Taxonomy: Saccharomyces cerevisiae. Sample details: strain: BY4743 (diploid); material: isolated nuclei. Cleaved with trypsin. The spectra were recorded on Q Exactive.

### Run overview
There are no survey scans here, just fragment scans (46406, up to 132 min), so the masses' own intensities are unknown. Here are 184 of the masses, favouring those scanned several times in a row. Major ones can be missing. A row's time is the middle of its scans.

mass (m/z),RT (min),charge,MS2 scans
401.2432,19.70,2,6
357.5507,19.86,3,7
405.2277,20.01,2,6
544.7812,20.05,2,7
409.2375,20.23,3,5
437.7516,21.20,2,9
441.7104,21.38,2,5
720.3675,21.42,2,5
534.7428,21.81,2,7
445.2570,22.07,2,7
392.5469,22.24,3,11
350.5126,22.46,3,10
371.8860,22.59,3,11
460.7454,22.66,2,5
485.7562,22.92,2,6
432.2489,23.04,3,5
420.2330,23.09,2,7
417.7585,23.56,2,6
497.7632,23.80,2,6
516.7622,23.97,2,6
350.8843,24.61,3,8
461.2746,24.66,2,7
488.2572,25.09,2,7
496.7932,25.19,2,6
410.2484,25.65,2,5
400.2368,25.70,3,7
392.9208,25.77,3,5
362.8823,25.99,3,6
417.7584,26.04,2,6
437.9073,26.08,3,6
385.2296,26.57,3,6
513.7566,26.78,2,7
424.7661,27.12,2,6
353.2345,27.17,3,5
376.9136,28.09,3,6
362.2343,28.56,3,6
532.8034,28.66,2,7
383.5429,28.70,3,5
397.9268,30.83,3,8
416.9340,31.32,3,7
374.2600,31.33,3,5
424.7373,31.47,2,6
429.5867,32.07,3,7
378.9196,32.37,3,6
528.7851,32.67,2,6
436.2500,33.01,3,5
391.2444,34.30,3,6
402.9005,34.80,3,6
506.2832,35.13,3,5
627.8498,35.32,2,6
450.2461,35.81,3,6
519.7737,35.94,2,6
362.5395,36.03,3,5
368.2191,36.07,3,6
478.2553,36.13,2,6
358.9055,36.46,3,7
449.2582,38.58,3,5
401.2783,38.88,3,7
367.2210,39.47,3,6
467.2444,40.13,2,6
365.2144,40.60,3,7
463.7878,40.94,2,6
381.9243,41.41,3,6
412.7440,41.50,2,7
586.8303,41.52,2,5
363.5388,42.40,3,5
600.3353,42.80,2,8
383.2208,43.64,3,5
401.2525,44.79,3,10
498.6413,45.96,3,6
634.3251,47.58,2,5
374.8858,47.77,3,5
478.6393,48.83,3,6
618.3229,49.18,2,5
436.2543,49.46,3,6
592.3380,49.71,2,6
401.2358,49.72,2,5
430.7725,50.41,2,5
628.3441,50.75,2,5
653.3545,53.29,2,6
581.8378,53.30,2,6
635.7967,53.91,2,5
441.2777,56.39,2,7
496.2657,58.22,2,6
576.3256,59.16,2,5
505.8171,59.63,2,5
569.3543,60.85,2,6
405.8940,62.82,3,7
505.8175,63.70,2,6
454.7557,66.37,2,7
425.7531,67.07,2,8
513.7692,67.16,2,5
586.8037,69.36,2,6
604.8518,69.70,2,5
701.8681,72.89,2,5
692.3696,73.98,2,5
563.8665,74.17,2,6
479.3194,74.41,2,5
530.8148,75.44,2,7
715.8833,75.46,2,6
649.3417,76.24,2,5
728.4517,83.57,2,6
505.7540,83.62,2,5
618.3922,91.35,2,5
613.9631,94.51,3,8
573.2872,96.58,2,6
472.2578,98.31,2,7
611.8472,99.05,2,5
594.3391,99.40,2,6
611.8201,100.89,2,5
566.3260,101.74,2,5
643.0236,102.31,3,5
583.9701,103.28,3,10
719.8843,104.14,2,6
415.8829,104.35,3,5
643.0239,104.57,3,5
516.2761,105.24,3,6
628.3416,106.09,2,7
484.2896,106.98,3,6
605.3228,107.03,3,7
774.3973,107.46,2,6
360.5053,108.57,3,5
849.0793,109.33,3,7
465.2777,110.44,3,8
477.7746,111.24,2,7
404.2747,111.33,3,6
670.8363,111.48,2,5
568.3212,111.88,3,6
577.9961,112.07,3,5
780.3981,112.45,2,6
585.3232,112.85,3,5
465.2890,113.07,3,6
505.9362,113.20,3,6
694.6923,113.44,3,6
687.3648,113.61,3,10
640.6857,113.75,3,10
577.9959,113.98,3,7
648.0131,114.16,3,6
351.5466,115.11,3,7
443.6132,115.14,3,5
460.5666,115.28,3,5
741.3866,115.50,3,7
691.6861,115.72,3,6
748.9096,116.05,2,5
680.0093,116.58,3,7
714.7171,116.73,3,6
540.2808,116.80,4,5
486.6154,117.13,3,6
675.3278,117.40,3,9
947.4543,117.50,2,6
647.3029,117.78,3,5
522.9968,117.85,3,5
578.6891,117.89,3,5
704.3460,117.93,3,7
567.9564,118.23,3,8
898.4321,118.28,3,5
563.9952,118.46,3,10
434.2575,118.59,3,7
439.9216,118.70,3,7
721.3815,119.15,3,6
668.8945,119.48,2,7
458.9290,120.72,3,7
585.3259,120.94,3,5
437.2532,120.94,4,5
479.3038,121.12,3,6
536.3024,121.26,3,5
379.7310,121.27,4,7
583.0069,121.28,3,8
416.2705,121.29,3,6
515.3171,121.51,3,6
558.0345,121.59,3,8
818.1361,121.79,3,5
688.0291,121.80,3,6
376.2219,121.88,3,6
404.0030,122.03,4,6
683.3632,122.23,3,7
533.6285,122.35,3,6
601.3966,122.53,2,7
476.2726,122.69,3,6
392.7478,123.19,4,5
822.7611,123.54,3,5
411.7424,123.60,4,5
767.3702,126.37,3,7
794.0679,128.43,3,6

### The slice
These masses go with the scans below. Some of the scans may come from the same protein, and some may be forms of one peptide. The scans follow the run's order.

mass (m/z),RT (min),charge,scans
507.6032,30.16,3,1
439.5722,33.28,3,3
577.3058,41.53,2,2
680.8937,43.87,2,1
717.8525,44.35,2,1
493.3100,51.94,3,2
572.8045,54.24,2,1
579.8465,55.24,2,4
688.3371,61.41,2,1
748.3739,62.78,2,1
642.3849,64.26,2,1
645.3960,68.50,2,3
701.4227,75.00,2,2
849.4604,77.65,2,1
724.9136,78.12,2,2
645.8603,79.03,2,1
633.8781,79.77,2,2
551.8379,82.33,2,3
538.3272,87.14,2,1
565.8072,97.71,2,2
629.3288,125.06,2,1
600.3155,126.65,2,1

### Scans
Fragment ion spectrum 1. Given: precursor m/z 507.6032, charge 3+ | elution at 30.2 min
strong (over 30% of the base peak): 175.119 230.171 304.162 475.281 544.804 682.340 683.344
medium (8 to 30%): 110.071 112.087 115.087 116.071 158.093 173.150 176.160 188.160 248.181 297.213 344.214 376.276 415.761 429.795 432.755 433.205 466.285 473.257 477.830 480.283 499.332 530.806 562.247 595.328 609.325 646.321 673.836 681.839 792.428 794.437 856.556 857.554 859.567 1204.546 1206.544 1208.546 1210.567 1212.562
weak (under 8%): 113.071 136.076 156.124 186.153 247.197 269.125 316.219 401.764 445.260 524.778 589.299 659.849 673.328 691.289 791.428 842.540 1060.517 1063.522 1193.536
Match: [TMT6plex]-NEK[TMT6plex]EEEER
Match probability: 0.99
From: GPI mannosyltransferase 3 (GPI10, P30777)
Fragment ions: [(112.09, "immonium R-NH3"), (158.09, "y1-NH3"), (175.12, "y1"), (230.17, "whole tag"), (304.16, "y2"), (316.22, "a1"), (344.21, "b1"), (415.76, "b3(2+)"), (433.21, "y3"), (445.26, "a2"), (473.26, "b2"), (480.28, "b4(2+)"), (524.78, "y6(2+)"), (544.80, "b5(2+)"), (562.25, "y4"), (589.30, "y7(2+)"), (609.33, "b6(2+)"), (691.29, "y5")]

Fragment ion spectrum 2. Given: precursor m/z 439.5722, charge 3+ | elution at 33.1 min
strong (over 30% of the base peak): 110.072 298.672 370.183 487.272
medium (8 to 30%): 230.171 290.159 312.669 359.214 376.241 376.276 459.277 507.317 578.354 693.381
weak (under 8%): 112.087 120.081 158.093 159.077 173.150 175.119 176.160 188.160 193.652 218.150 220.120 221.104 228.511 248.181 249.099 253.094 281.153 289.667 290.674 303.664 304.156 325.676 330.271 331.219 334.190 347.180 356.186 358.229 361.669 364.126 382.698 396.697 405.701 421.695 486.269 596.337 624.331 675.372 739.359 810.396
Match: [TMT6plex]-EQHDAMK[TMT6plex]
Match probability: 0.99
From: ATP synthase subunit alpha, mitochondrial (ATP1, P07251)
Fragment ions: [(110.07, "immonium H"), (230.17, "whole tag"), (253.09, "int. HD"), (303.66, "b3-H2O(2+)"), (304.16, "b3-NH3(2+)"), (312.67, "b3(2+)"), (331.22, "a1"), (359.21, "b1"), (361.67, "b4-NH3(2+)"), (370.18, "b4(2+)"), (376.28, "y1"), (396.70, "b5-H2O(2+)"), (405.70, "b5(2+)"), (459.28, "a2"), (487.27, "b2"), (507.32, "y2"), (578.35, "y3"), (596.34, "a3"), (624.33, "b3"), (675.37, "y4-H2O"), (693.38, "y4"), (739.36, "b4"), (810.40, "b5")]

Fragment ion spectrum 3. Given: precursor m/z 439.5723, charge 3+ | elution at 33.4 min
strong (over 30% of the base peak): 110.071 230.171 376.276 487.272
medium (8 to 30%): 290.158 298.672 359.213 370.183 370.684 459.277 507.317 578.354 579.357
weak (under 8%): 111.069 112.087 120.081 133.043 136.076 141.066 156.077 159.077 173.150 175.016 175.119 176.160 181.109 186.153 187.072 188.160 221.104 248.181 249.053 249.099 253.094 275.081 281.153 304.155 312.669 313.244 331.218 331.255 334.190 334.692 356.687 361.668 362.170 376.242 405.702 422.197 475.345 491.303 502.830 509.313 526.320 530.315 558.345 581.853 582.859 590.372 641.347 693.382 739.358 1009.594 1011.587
Same precursor as scan 2 and at about the same time. Recurring here: that scan's b3(2+), b4, b4(2+), b5(2+), y1, y2, y3 and y4.
Match: [TMT6plex]-EQHDAMK[TMT6plex]
Match probability: 0.99
From: ATP synthase subunit alpha, mitochondrial (ATP1, P07251)
Fragment ions: [(110.07, "immonium H"), (159.08, "int. DA-CO"), (187.07, "int. DA"), (230.17, "whole tag"), (253.09, "int. HD"), (304.16, "b3-NH3(2+)"), (312.67, "b3(2+)"), (331.22, "a1"), (359.21, "b1"), (361.67, "b4-NH3(2+)"), (370.18, "b4(2+)"), (376.28, "y1"), (405.70, "b5(2+)"), (459.28, "a2"), (487.27, "b2"), (507.32, "y2"), (578.35, "y3"), (693.38, "y4"), (739.36, "b4")]

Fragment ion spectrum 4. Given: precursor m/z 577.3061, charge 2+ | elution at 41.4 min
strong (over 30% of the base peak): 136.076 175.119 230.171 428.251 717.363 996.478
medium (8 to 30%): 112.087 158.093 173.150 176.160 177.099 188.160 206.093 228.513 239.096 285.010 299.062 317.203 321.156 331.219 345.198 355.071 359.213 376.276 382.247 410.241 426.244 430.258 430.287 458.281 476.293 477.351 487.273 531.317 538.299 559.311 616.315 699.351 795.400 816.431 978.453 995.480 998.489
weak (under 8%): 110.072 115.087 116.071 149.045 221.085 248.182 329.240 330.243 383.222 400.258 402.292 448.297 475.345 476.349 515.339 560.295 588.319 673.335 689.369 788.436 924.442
Match: [TMT6plex]-EQETVYR
Match probability: 0.98
From: Translation machinery-associated protein 17 (TMA17, Q12513)
Fragment ions: [(112.09, "immonium R-NH3"), (136.08, "immonium Y"), (158.09, "y1-NH3"), (175.12, "y1"), (230.17, "whole tag"), (321.16, "y2-NH3"), (331.22, "a1"), (359.21, "b1"), (487.27, "b2"), (538.30, "y4"), (588.32, "a3"), (616.32, "b3"), (689.37, "a4"), (699.35, "b4-H2O"), (717.36, "b4"), (788.44, "a5"), (795.40, "y6"), (816.43, "b5")]

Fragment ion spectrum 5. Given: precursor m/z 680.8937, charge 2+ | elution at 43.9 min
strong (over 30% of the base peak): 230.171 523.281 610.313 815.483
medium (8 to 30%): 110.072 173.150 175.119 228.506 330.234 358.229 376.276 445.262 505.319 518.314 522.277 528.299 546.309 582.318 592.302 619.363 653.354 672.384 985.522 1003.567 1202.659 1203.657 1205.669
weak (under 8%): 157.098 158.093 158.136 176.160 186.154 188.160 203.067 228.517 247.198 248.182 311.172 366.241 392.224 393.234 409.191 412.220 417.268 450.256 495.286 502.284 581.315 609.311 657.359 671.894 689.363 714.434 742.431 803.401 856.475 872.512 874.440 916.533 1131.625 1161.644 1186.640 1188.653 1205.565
Match: [TMT6plex]-QSTPVNEK[TMT6plex]
Match probability: 0.99
From: Ras-related protein RSR1 (RSR1, P13856)
Fragment ions: [(230.17, "whole tag"), (311.17, "int. PVN"), (330.23, "a1"), (358.23, "b1"), (376.28, "y1"), (412.22, "int. TPVN"), (417.27, "a2"), (445.26, "b2"), (450.26, "y6-NH3(2+)"), (502.28, "y7(2+)"), (505.32, "y2"), (518.31, "a3"), (528.30, "b3-H2O"), (546.31, "b3"), (619.36, "y3"), (671.89, "parent-H2O(2+)"), (672.38, "parent-NH3(2+)"), (714.43, "a5"), (742.43, "b5"), (815.48, "y5"), (856.48, "b6"), (916.53, "y6"), (985.52, "b7"), (1003.57, "y7")]

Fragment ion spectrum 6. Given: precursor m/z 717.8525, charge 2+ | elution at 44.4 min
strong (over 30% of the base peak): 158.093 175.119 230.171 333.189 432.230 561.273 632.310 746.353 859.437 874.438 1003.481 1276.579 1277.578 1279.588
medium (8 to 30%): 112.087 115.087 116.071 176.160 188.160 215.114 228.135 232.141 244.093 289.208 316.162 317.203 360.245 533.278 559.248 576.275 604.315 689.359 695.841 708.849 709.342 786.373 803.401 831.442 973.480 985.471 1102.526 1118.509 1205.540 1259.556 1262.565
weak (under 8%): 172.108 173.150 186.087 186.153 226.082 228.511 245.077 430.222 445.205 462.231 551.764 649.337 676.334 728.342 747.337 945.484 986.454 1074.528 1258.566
Match: [TMT6plex]-SDEANLNETGR
Match probability: 0.99
From: ATP synthase subunit alpha, mitochondrial (ATP1, P07251)
Fragment ions: [(112.09, "immonium R-NH3"), (158.09, "y1-NH3"), (175.12, "y1"), (186.09, "int. AN"), (215.11, "y2-NH3"), (226.08, "int. NE-H2O"), (228.14, "int. NL"), (230.17, "whole tag"), (232.14, "y2"), (244.09, "int. NE"), (245.08, "int. DE"), (289.21, "a1"), (316.16, "y3-NH3"), (317.20, "b1"), (333.19, "y3"), (432.23, "b2"), (445.21, "y4-NH3"), (462.23, "y4"), (533.28, "a3"), (559.25, "y5-NH3"), (561.27, "b3"), (576.28, "y5"), (604.32, "a4"), (632.31, "b4"), (689.36, "y6"), (708.85, "parent-H2O(2+)"), (709.34, "parent-NH3(2+)"), (728.34, "b5-H2O"), (746.35, "b5"), (786.37, "y7-NH3"), (803.40, "y7"), (831.44, "a6"), (859.44, "b6"), (874.44, "y8"), (945.48, "a7"), (973.48, "b7"), (985.47, "y9-H2O"), (986.45, "y9-NH3"), (1003.48, "y9"), (1074.53, "a8"), (1102.53, "b8"), (1118.51, "y10")]

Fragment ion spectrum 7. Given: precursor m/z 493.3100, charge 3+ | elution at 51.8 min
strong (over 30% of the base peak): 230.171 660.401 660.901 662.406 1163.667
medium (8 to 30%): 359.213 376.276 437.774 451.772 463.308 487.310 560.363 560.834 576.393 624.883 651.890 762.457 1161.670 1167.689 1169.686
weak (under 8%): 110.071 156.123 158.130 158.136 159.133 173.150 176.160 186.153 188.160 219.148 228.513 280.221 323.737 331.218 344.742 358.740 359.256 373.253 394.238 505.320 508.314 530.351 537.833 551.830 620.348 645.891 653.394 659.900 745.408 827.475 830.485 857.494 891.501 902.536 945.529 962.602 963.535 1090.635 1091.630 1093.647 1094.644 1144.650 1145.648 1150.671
Match: [TMT6plex]-EK[TMT6plex]GELSK[TMT6plex]
Match probability: 0.70
From: ATP synthase subunit alpha, mitochondrial (ATP1, P07251), if the peptide is right
Fragment ions: [(230.17, "whole tag"), (331.22, "a1"), (358.74, "b2(2+)"), (359.21, "b1"), (376.28, "y1"), (451.77, "b4(2+)"), (463.31, "y2"), (487.31, "parent-H2O(3+)"), (508.31, "b5(2+)"), (551.83, "b6(2+)"), (560.36, "y6(2+)"), (576.39, "y3"), (762.46, "y5"), (902.54, "b4")]

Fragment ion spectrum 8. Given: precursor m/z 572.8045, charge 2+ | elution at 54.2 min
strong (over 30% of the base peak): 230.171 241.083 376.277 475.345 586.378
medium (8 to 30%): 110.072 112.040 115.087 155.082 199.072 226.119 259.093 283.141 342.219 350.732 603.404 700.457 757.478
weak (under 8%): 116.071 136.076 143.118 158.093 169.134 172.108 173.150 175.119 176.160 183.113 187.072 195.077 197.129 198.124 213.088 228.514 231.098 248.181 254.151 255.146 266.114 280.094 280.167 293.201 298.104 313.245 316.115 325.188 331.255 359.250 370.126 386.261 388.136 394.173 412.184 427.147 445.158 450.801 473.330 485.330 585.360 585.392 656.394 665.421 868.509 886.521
Match: [Acetyl]-SEEGPQVK[TMT6plex]
Match probability: 0.99
From: DNA-directed RNA polymerase II subunit RPB3 (RPB3, P16370)
Fragment ions: [(155.08, "int. GP"), (187.07, "int. EG"), (198.12, "int. PQ-CO"), (226.12, "int. PQ"), (230.17, "whole tag"), (231.10, "a2"), (241.08, "b2-H2O"), (259.09, "b2"), (283.14, "int. GPQ"), (298.10, "int. EEG-H2O"), (316.12, "int. EEG"), (325.19, "int. PQV"), (342.22, "y4-NH3(2+)"), (350.73, "y4(2+)"), (359.25, "y1-NH3"), (370.13, "b3-H2O"), (376.28, "y1"), (388.14, "b3"), (412.18, "int. EGPQ"), (427.15, "b4-H2O"), (445.16, "b4"), (475.35, "y2"), (585.39, "y3-H2O"), (586.38, "y3-NH3"), (603.40, "y3"), (700.46, "y4"), (757.48, "y5"), (868.51, "y6-H2O"), (886.52, "y6")]

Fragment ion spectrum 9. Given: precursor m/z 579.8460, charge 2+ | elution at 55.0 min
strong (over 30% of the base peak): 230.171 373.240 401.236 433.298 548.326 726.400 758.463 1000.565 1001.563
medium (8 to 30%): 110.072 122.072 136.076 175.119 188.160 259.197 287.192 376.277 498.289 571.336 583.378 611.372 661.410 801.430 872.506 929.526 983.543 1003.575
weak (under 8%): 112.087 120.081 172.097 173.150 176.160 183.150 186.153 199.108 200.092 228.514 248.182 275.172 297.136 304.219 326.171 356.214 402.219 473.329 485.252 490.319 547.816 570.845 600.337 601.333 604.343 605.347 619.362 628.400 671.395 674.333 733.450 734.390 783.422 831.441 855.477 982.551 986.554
Match: [TMT6plex]-GNPIDGK[TMT6plex]
Match probability: 0.99
From: ATP synthase subunit alpha, mitochondrial (ATP1, P07251)
Fragment ions: [(230.17, "whole tag"), (259.20, "a1"), (287.19, "b1"), (326.17, "int. PID"), (373.24, "a2"), (376.28, "y1"), (401.24, "b2"), (433.30, "y2"), (498.29, "b3"), (548.33, "y3"), (570.85, "parent-H2O(2+)"), (571.34, "parent-NH3(2+)"), (583.38, "a4"), (611.37, "b4"), (661.41, "y4"), (726.40, "b5"), (758.46, "y5"), (783.42, "b6"), (855.48, "y6-NH3"), (872.51, "y6")]

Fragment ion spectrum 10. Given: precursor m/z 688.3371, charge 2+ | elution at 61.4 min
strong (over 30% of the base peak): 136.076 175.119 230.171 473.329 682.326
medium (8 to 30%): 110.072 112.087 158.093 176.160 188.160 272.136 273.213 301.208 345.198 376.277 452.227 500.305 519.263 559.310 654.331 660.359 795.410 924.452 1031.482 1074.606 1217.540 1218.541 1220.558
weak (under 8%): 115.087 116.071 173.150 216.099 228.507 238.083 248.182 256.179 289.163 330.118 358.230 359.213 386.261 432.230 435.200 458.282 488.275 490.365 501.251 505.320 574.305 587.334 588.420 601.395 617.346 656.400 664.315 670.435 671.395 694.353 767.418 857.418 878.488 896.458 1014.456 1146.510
Match: [TMT6plex]-DSSYIEYNR
Match probability: 0.99
From: GPI mannosyltransferase 3 (GPI10, P30777)
Fragment ions: [(112.09, "immonium R-NH3"), (136.08, "immonium Y"), (158.09, "y1-NH3"), (175.12, "y1"), (230.17, "whole tag"), (272.14, "y2-NH3"), (289.16, "y2"), (345.20, "b1"), (432.23, "b2"), (435.20, "y3-NH3"), (452.23, "y3"), (501.25, "b3-H2O"), (519.26, "b3"), (654.33, "a4"), (664.32, "b4-H2O"), (682.33, "b4"), (694.35, "y5"), (767.42, "a5"), (795.41, "b5"), (857.42, "y6"), (896.46, "a6"), (924.45, "b6"), (1014.46, "y8-NH3"), (1031.48, "y8")]

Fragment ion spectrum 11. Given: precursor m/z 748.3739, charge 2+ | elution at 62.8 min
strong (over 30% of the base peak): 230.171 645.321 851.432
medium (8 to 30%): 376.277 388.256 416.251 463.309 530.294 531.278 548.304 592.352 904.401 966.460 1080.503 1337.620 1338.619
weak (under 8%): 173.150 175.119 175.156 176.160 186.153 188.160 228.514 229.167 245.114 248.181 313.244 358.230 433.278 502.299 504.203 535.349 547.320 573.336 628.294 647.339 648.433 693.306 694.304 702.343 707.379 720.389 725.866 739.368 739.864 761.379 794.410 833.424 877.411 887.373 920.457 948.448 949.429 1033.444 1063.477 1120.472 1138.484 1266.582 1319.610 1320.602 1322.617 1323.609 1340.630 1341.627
Match: [TMT6plex]-WNN[Deamidated]GSDESK[TMT6plex]
Match probability: 0.99
From: ATP synthase subunit alpha, mitochondrial (ATP1, P07251)
Fragment ions: [(230.17, "whole tag"), (376.28, "y1"), (388.26, "a1"), (416.25, "b1"), (463.31, "y2"), (502.30, "a2"), (530.29, "b2"), (592.35, "y3"), (628.29, "b3-NH3"), (645.32, "b3"), (702.34, "b4"), (707.38, "y4"), (739.37, "parent-H2O(2+)"), (739.86, "parent-NH3(2+)"), (794.41, "y5"), (833.42, "y6-H2O"), (851.43, "y6"), (887.37, "b6-NH3"), (904.40, "b6"), (948.45, "y7-H2O"), (949.43, "y7-NH3"), (966.46, "y7"), (1033.44, "b7"), (1063.48, "y8-NH3"), (1080.50, "y8"), (1120.47, "b8")]

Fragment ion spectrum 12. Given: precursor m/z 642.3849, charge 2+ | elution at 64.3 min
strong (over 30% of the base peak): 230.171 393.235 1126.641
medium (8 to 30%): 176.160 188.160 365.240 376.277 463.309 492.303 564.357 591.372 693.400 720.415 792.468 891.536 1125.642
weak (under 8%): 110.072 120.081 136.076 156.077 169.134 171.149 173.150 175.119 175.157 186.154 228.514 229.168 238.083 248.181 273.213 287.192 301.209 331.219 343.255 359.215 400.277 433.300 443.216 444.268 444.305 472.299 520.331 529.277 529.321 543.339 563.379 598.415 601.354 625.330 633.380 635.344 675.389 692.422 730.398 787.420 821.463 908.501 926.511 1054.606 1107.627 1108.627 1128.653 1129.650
Match: [TMT6plex]-YVVETSK[TMT6plex]
Match probability: 0.99
From: Alcohol dehydrogenase 5 (ADH5, P38113)
Fragment ions: [(136.08, "immonium Y"), (230.17, "whole tag"), (365.24, "a1"), (376.28, "y1"), (393.24, "b1"), (463.31, "y2"), (492.30, "b2"), (563.38, "a3"), (564.36, "y3"), (591.37, "b3"), (633.38, "parent-H2O(2+)"), (675.39, "y4-H2O"), (692.42, "a4"), (693.40, "y4"), (720.42, "b4"), (792.47, "y5"), (821.46, "b5"), (891.54, "y6"), (908.50, "b6")]

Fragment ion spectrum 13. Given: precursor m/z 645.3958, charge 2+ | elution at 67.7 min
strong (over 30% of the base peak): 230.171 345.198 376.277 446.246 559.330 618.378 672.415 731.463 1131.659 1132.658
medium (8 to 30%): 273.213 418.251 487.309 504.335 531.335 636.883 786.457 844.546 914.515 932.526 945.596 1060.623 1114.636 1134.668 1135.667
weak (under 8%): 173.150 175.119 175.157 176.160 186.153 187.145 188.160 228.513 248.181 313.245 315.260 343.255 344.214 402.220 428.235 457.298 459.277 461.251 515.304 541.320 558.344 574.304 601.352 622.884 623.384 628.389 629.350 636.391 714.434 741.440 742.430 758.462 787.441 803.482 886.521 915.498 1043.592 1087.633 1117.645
Match: [TMT6plex]-DTILNQK[TMT6plex]
Match probability: 0.99
From: ATP synthase subunit alpha, mitochondrial (ATP1, P07251)
Fragment ions: [(230.17, "whole tag"), (345.20, "b1"), (376.28, "y1"), (418.25, "a2"), (428.24, "b2-H2O"), (446.25, "b2"), (487.31, "y2-NH3"), (504.34, "y2"), (531.34, "a3"), (541.32, "b3-H2O"), (559.33, "b3"), (601.35, "y3-NH3"), (618.38, "y3"), (636.39, "parent-H2O(2+)"), (636.88, "parent-NH3(2+)"), (672.42, "b4"), (714.43, "y4-NH3"), (731.46, "y4"), (758.46, "a5"), (786.46, "b5"), (844.55, "y5"), (886.52, "a6"), (914.52, "b6"), (945.60, "y6")]

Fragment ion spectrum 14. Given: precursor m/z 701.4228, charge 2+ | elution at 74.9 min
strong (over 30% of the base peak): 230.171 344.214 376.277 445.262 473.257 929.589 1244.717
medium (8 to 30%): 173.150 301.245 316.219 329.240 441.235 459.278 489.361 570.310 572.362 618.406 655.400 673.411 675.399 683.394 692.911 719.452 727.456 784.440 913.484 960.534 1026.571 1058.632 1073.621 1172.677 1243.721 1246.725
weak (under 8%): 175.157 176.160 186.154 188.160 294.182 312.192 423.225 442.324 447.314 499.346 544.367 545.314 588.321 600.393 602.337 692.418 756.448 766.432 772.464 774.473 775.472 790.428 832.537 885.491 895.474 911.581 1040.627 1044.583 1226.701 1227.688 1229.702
Match: [TMT6plex]-VIGIDGGNAK[TMT6plex]
Match probability: 0.99
From: Alcohol dehydrogenase 5 (ADH5, P38113)
Fragment ions: [(230.17, "whole tag"), (301.25, "a1"), (329.24, "b1"), (376.28, "y1"), (442.32, "b2"), (447.31, "y2"), (499.35, "b3"), (675.40, "y5"), (692.42, "parent-H2O(2+)"), (692.91, "parent-NH3(2+)"), (727.46, "b5"), (790.43, "y6"), (960.53, "y8"), (1073.62, "y9")]

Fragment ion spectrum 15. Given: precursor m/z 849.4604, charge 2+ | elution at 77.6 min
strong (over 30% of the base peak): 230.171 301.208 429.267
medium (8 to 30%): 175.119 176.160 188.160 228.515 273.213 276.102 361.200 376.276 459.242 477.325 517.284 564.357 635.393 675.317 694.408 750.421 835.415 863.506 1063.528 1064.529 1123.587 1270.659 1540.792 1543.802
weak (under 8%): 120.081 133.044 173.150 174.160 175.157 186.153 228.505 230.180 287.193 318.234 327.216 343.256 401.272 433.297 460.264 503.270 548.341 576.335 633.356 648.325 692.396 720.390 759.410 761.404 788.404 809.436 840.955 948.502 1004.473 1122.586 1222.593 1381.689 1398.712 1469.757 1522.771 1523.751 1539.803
Match: [TMT6plex]-AQFGSDLDASTK[TMT6plex]
Match probability: 0.99
From: ATP synthase subunit alpha, mitochondrial (ATP1, P07251)
Fragment ions: [(120.08, "immonium F"), (230.17, "whole tag"), (273.21, "a1"), (301.21, "b1"), (376.28, "y1"), (401.27, "a2"), (429.27, "b2"), (477.33, "y2"), (548.34, "a3"), (564.36, "y3"), (576.34, "b3"), (633.36, "b4"), (635.39, "y4"), (692.40, "a5"), (720.39, "b5"), (750.42, "y5"), (835.42, "b6"), (840.96, "parent-NH3(2+)"), (863.51, "y6"), (948.50, "b7"), (1063.53, "b8"), (1122.59, "y9"), (1123.59, "y9 M+1")]

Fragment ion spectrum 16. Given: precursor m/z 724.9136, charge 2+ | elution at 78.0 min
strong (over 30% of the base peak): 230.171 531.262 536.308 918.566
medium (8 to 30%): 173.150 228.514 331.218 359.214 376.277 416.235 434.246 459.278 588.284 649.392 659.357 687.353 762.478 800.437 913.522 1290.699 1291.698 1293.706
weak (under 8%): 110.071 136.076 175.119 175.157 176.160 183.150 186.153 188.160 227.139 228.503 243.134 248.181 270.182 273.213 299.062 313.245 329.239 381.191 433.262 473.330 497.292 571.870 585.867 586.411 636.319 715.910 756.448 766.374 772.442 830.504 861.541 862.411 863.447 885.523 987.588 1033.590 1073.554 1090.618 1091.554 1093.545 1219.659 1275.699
Match: [TMT6plex]-EGN[Deamidated]GVLIC[Carbamidomethyl]K[TMT6plex]
Match probability: 0.99
From: DNA-directed RNA polymerase II subunit RPB3 (RPB3, P16370)
Fragment ions: [(230.17, "whole tag"), (270.18, "int. GVL"), (331.22, "a1"), (359.21, "b1"), (376.28, "y1"), (416.24, "b2"), (531.26, "b3"), (536.31, "y2"), (588.28, "b4"), (649.39, "y3"), (659.36, "a5"), (687.35, "b5"), (715.91, "parent-H2O(2+)"), (762.48, "y4"), (772.44, "a6"), (800.44, "b6"), (861.54, "y5"), (885.52, "a7"), (913.52, "b7"), (918.57, "y6"), (1033.59, "y7"), (1073.55, "b8"), (1090.62, "y8")]

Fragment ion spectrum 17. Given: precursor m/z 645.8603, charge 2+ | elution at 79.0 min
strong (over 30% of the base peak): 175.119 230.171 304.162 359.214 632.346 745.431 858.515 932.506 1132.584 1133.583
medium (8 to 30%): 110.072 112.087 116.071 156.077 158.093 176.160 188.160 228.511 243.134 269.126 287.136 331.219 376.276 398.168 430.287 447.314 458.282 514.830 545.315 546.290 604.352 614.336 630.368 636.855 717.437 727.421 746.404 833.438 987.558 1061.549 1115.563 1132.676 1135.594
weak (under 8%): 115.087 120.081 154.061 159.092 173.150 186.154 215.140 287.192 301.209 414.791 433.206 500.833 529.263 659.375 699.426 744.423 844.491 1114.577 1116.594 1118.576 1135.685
Match: [TMT6plex]-EVSSILEER
Match probability: 0.99
From: ATP synthase subunit alpha, mitochondrial (ATP1, P07251)
Fragment ions: [(112.09, "immonium R-NH3"), (158.09, "y1-NH3"), (175.12, "y1"), (215.14, "int. LE-CO"), (230.17, "whole tag"), (243.13, "int. LE"), (287.14, "y2-NH3"), (304.16, "y2"), (331.22, "a1"), (359.21, "b1"), (430.29, "a2"), (433.21, "y3"), (458.28, "b2"), (529.26, "y4-NH3"), (545.32, "b3"), (546.29, "y4"), (604.35, "a4"), (614.34, "b4-H2O"), (632.35, "b4"), (636.86, "parent-H2O(2+)"), (659.38, "y5"), (717.44, "a5"), (727.42, "b5-H2O"), (745.43, "b5"), (746.40, "y6"), (833.44, "y7"), (858.52, "b6"), (932.51, "y8"), (987.56, "b7"), (1116.59, "b8")]

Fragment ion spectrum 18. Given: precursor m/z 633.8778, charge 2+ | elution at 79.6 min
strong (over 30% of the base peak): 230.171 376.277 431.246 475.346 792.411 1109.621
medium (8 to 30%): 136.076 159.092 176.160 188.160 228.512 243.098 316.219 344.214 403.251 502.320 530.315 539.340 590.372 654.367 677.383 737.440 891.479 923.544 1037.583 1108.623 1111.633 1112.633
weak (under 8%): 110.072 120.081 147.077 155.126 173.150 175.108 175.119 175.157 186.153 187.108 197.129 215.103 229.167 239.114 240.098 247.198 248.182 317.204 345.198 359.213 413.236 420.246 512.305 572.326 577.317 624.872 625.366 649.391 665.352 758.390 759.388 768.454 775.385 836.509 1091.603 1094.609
Match: [TMT6plex]-NSVFDVK[TMT6plex]
Match probability: 0.99
From: Sterol esterase TGL1 (TGL1, P34163)
Fragment ions: [(120.08, "immonium F"), (187.11, "int. SV"), (215.10, "int. DV"), (230.17, "whole tag"), (316.22, "a1"), (344.21, "b1"), (376.28, "y1"), (403.25, "a2"), (413.24, "b2-H2O"), (431.25, "b2"), (475.35, "y2"), (502.32, "a3"), (512.31, "b3-H2O"), (530.32, "b3"), (590.37, "y3"), (624.87, "parent-H2O(2+)"), (625.37, "parent-NH3(2+)"), (649.39, "a4"), (677.38, "b4"), (737.44, "y4"), (775.39, "b5-NH3"), (792.41, "b5"), (836.51, "y5"), (891.48, "b6"), (923.54, "y6")]

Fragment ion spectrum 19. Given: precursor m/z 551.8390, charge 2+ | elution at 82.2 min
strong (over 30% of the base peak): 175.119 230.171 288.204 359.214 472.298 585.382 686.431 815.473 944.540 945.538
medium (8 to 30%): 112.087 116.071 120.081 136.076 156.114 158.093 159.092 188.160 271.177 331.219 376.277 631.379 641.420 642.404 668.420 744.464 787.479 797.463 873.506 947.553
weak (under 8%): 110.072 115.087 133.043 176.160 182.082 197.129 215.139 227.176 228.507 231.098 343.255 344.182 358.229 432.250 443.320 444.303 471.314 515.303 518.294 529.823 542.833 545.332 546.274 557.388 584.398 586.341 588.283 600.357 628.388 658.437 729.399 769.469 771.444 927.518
Match: [TMT6plex]-ELLTEIR
Match probability: 0.99
From: ATP synthase subunit alpha, mitochondrial (ATP1, P07251)
Fragment ions: [(112.09, "immonium R-NH3"), (158.09, "y1-NH3"), (175.12, "y1"), (197.13, "int. LT-H2O"), (215.14, "int. LT"), (227.18, "int. LL"), (230.17, "whole tag"), (231.10, "int. TE"), (271.18, "y2-NH3"), (288.20, "y2"), (331.22, "a1"), (344.18, "int. LTE"), (359.21, "b1"), (444.30, "a2"), (472.30, "b2"), (518.29, "y4"), (542.83, "parent-H2O(2+)"), (557.39, "a3"), (585.38, "b3"), (631.38, "y5"), (658.44, "a4"), (668.42, "b4-H2O"), (686.43, "b4"), (744.46, "y6"), (787.48, "a5"), (797.46, "b5-H2O"), (815.47, "b5")]

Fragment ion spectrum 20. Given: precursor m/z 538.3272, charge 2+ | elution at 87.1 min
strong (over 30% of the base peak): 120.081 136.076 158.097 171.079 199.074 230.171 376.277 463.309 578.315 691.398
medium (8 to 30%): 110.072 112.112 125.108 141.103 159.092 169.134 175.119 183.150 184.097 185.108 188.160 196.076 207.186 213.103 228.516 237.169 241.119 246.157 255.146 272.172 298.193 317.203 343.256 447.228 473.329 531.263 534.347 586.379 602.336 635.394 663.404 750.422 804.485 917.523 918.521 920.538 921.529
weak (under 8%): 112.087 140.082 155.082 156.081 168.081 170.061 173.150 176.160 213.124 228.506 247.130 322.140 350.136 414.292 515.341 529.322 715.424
Match: [TMT6plex]-SFNILPR
Match probability: 0.95
From: Sterol esterase TGL1 (TGL1, P34163)
Fragment ions: [(112.09, "immonium R-NH3"), (120.08, "immonium F"), (175.12, "y1"), (230.17, "whole tag"), (255.15, "y2-NH3"), (272.17, "y2"), (317.20, "b1"), (529.32, "parent-H2O(2+)"), (578.32, "b3"), (663.40, "a4"), (691.40, "b4"), (804.49, "b5")]

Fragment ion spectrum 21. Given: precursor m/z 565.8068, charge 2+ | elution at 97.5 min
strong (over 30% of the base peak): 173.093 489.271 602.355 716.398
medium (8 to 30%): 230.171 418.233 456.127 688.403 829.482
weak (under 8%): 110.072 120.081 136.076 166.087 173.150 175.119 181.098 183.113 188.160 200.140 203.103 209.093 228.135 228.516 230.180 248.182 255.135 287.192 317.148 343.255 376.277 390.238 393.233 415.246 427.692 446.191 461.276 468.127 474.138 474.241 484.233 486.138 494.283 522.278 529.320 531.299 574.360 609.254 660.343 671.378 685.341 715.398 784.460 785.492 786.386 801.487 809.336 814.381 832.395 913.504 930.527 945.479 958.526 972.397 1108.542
Match: [TMT6plex]-GMALNLEPG
Match probability: 0.99
From: ATP synthase subunit alpha, mitochondrial (ATP1, P07251)
Fragment ions: [(173.09, "y2"), (200.14, "int. LN-CO"), (228.14, "int. LN"), (230.17, "whole tag"), (287.19, "b1"), (390.24, "a2"), (418.23, "b2"), (461.28, "a3"), (489.27, "b3"), (574.36, "a4"), (602.36, "b4"), (688.40, "a5"), (716.40, "b5"), (801.49, "a6"), (829.48, "b6"), (930.53, "a7"), (958.53, "b7")]

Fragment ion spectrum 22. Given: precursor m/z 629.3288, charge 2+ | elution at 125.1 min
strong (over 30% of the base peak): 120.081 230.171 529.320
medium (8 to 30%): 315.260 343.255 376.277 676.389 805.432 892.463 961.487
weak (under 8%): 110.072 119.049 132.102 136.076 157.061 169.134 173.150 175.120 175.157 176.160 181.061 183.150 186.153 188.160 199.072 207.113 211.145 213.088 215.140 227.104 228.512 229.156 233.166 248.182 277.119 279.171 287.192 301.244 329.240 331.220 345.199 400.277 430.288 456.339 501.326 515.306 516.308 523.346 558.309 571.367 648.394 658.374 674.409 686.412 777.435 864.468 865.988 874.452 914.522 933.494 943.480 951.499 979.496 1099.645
Match: [TMT6plex]-IGEFESSFL
Match probability: 0.99
From: ATP synthase subunit alpha, mitochondrial (ATP1, P07251)
Fragment ions: [(120.08, "immonium F"), (132.10, "y1"), (230.17, "whole tag"), (277.12, "int. EF"), (279.17, "y2"), (315.26, "a1"), (343.26, "b1"), (400.28, "b2"), (501.33, "a3"), (529.32, "b3"), (648.39, "a4"), (658.37, "b4-H2O"), (676.39, "b4"), (777.44, "a5"), (805.43, "b5"), (864.47, "a6"), (874.45, "b6-H2O"), (892.46, "b6"), (951.50, "a7"), (961.49, "b7-H2O"), (979.50, "b7")]

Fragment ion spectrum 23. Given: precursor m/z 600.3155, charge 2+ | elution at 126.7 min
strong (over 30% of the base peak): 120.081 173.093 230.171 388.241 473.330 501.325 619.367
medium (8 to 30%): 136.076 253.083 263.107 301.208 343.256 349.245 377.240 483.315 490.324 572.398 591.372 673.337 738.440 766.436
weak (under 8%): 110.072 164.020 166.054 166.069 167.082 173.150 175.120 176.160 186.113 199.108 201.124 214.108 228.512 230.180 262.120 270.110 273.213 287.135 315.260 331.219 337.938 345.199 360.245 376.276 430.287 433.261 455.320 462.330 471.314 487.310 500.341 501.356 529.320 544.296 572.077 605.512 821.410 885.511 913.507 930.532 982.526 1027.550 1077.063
Match: [TMT6plex]-FIEFFNPG
Match probability: 0.98
From: Sterol esterase TGL1 (TGL1, P34163)
Fragment ions: [(120.08, "immonium F"), (173.09, "y2"), (230.17, "whole tag"), (262.12, "int. FN"), (270.11, "y3-NH3"), (287.14, "y3"), (349.25, "a1"), (377.24, "b1"), (462.33, "a2"), (490.32, "b2"), (591.37, "a3"), (619.37, "b3"), (738.44, "a4"), (766.44, "b4"), (885.51, "a5"), (913.51, "b5"), (1027.55, "b6")]

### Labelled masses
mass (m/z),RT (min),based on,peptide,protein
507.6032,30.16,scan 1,[TMT6plex]-NEK[TMT6plex]EEEER,GPI10
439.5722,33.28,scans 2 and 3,[TMT6plex]-EQHDAMK[TMT6plex],ATP1
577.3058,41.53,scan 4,[TMT6plex]-EQETVYR,TMA17
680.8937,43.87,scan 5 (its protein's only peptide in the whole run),[TMT6plex]-QSTPVNEK[TMT6plex],RSR1 (rests on one peptide)
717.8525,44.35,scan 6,[TMT6plex]-SDEANLNETGR,ATP1
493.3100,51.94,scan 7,[TMT6plex]-EK[TMT6plex]GELSK[TMT6plex] (uncertain),"ATP1, if the peptide is right"
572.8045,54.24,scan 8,[Acetyl]-SEEGPQVK[TMT6plex],RPB3
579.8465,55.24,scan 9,[TMT6plex]-GNPIDGK[TMT6plex],ATP1
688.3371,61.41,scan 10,[TMT6plex]-DSSYIEYNR,GPI10
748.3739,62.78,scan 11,[TMT6plex]-WNN[Deamidated]GSDESK[TMT6plex],ATP1
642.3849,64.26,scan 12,[TMT6plex]-YVVETSK[TMT6plex],ADH5
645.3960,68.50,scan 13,[TMT6plex]-DTILNQK[TMT6plex],ATP1
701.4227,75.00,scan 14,[TMT6plex]-VIGIDGGNAK[TMT6plex],ADH5
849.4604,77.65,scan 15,[TMT6plex]-AQFGSDLDASTK[TMT6plex],ATP1
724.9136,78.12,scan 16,[TMT6plex]-EGN[Deamidated]GVLIC[Carbamidomethyl]K[TMT6plex],RPB3
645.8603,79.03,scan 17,[TMT6plex]-EVSSILEER,ATP1
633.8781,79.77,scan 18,[TMT6plex]-NSVFDVK[TMT6plex],TGL1
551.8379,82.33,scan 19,[TMT6plex]-ELLTEIR,ATP1
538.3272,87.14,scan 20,[TMT6plex]-SFNILPR,TGL1
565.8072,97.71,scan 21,[TMT6plex]-GMALNLEPG,ATP1
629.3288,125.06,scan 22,[TMT6plex]-IGEFESSFL,ATP1
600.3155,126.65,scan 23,[TMT6plex]-FIEFFNPG,TGL1

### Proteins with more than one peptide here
- Scans 1 and 10: 2 peptides of GPI mannosyltransferase 3 (GPI10, P30777). These scans cover residues 172-179 and 574-582 of its 616 residues.
- Scans 2, 3, 6, 9, 11, 13, 15, 17, 19, 21 and 22: 10 peptides of ATP synthase subunit alpha, mitochondrial (ATP1, P07251). These scans cover residues 44-52, 57-67, 98-106, 149-155, 218-224, 226-234, 258-264, 441-452, 498-506 and 515-521 of its 545 residues. Scan 7 may belong here too.
- Scans 8 and 16: 2 peptides of DNA-directed RNA polymerase II subunit RPB3 (RPB3, P16370). These scans cover residues 2-9 and 138-146 of its 318 residues.
- Scans 12 and 14: 2 peptides of Alcohol dehydrogenase 5 (ADH5, P38113). These scans cover residues 201-210 and 345-351 of its 351 residues.
- Scans 18, 20 and 23: 3 peptides of Sterol esterase TGL1 (TGL1, P34163). These scans cover residues 293-299, 384-390 and 416-423 of its 548 residues.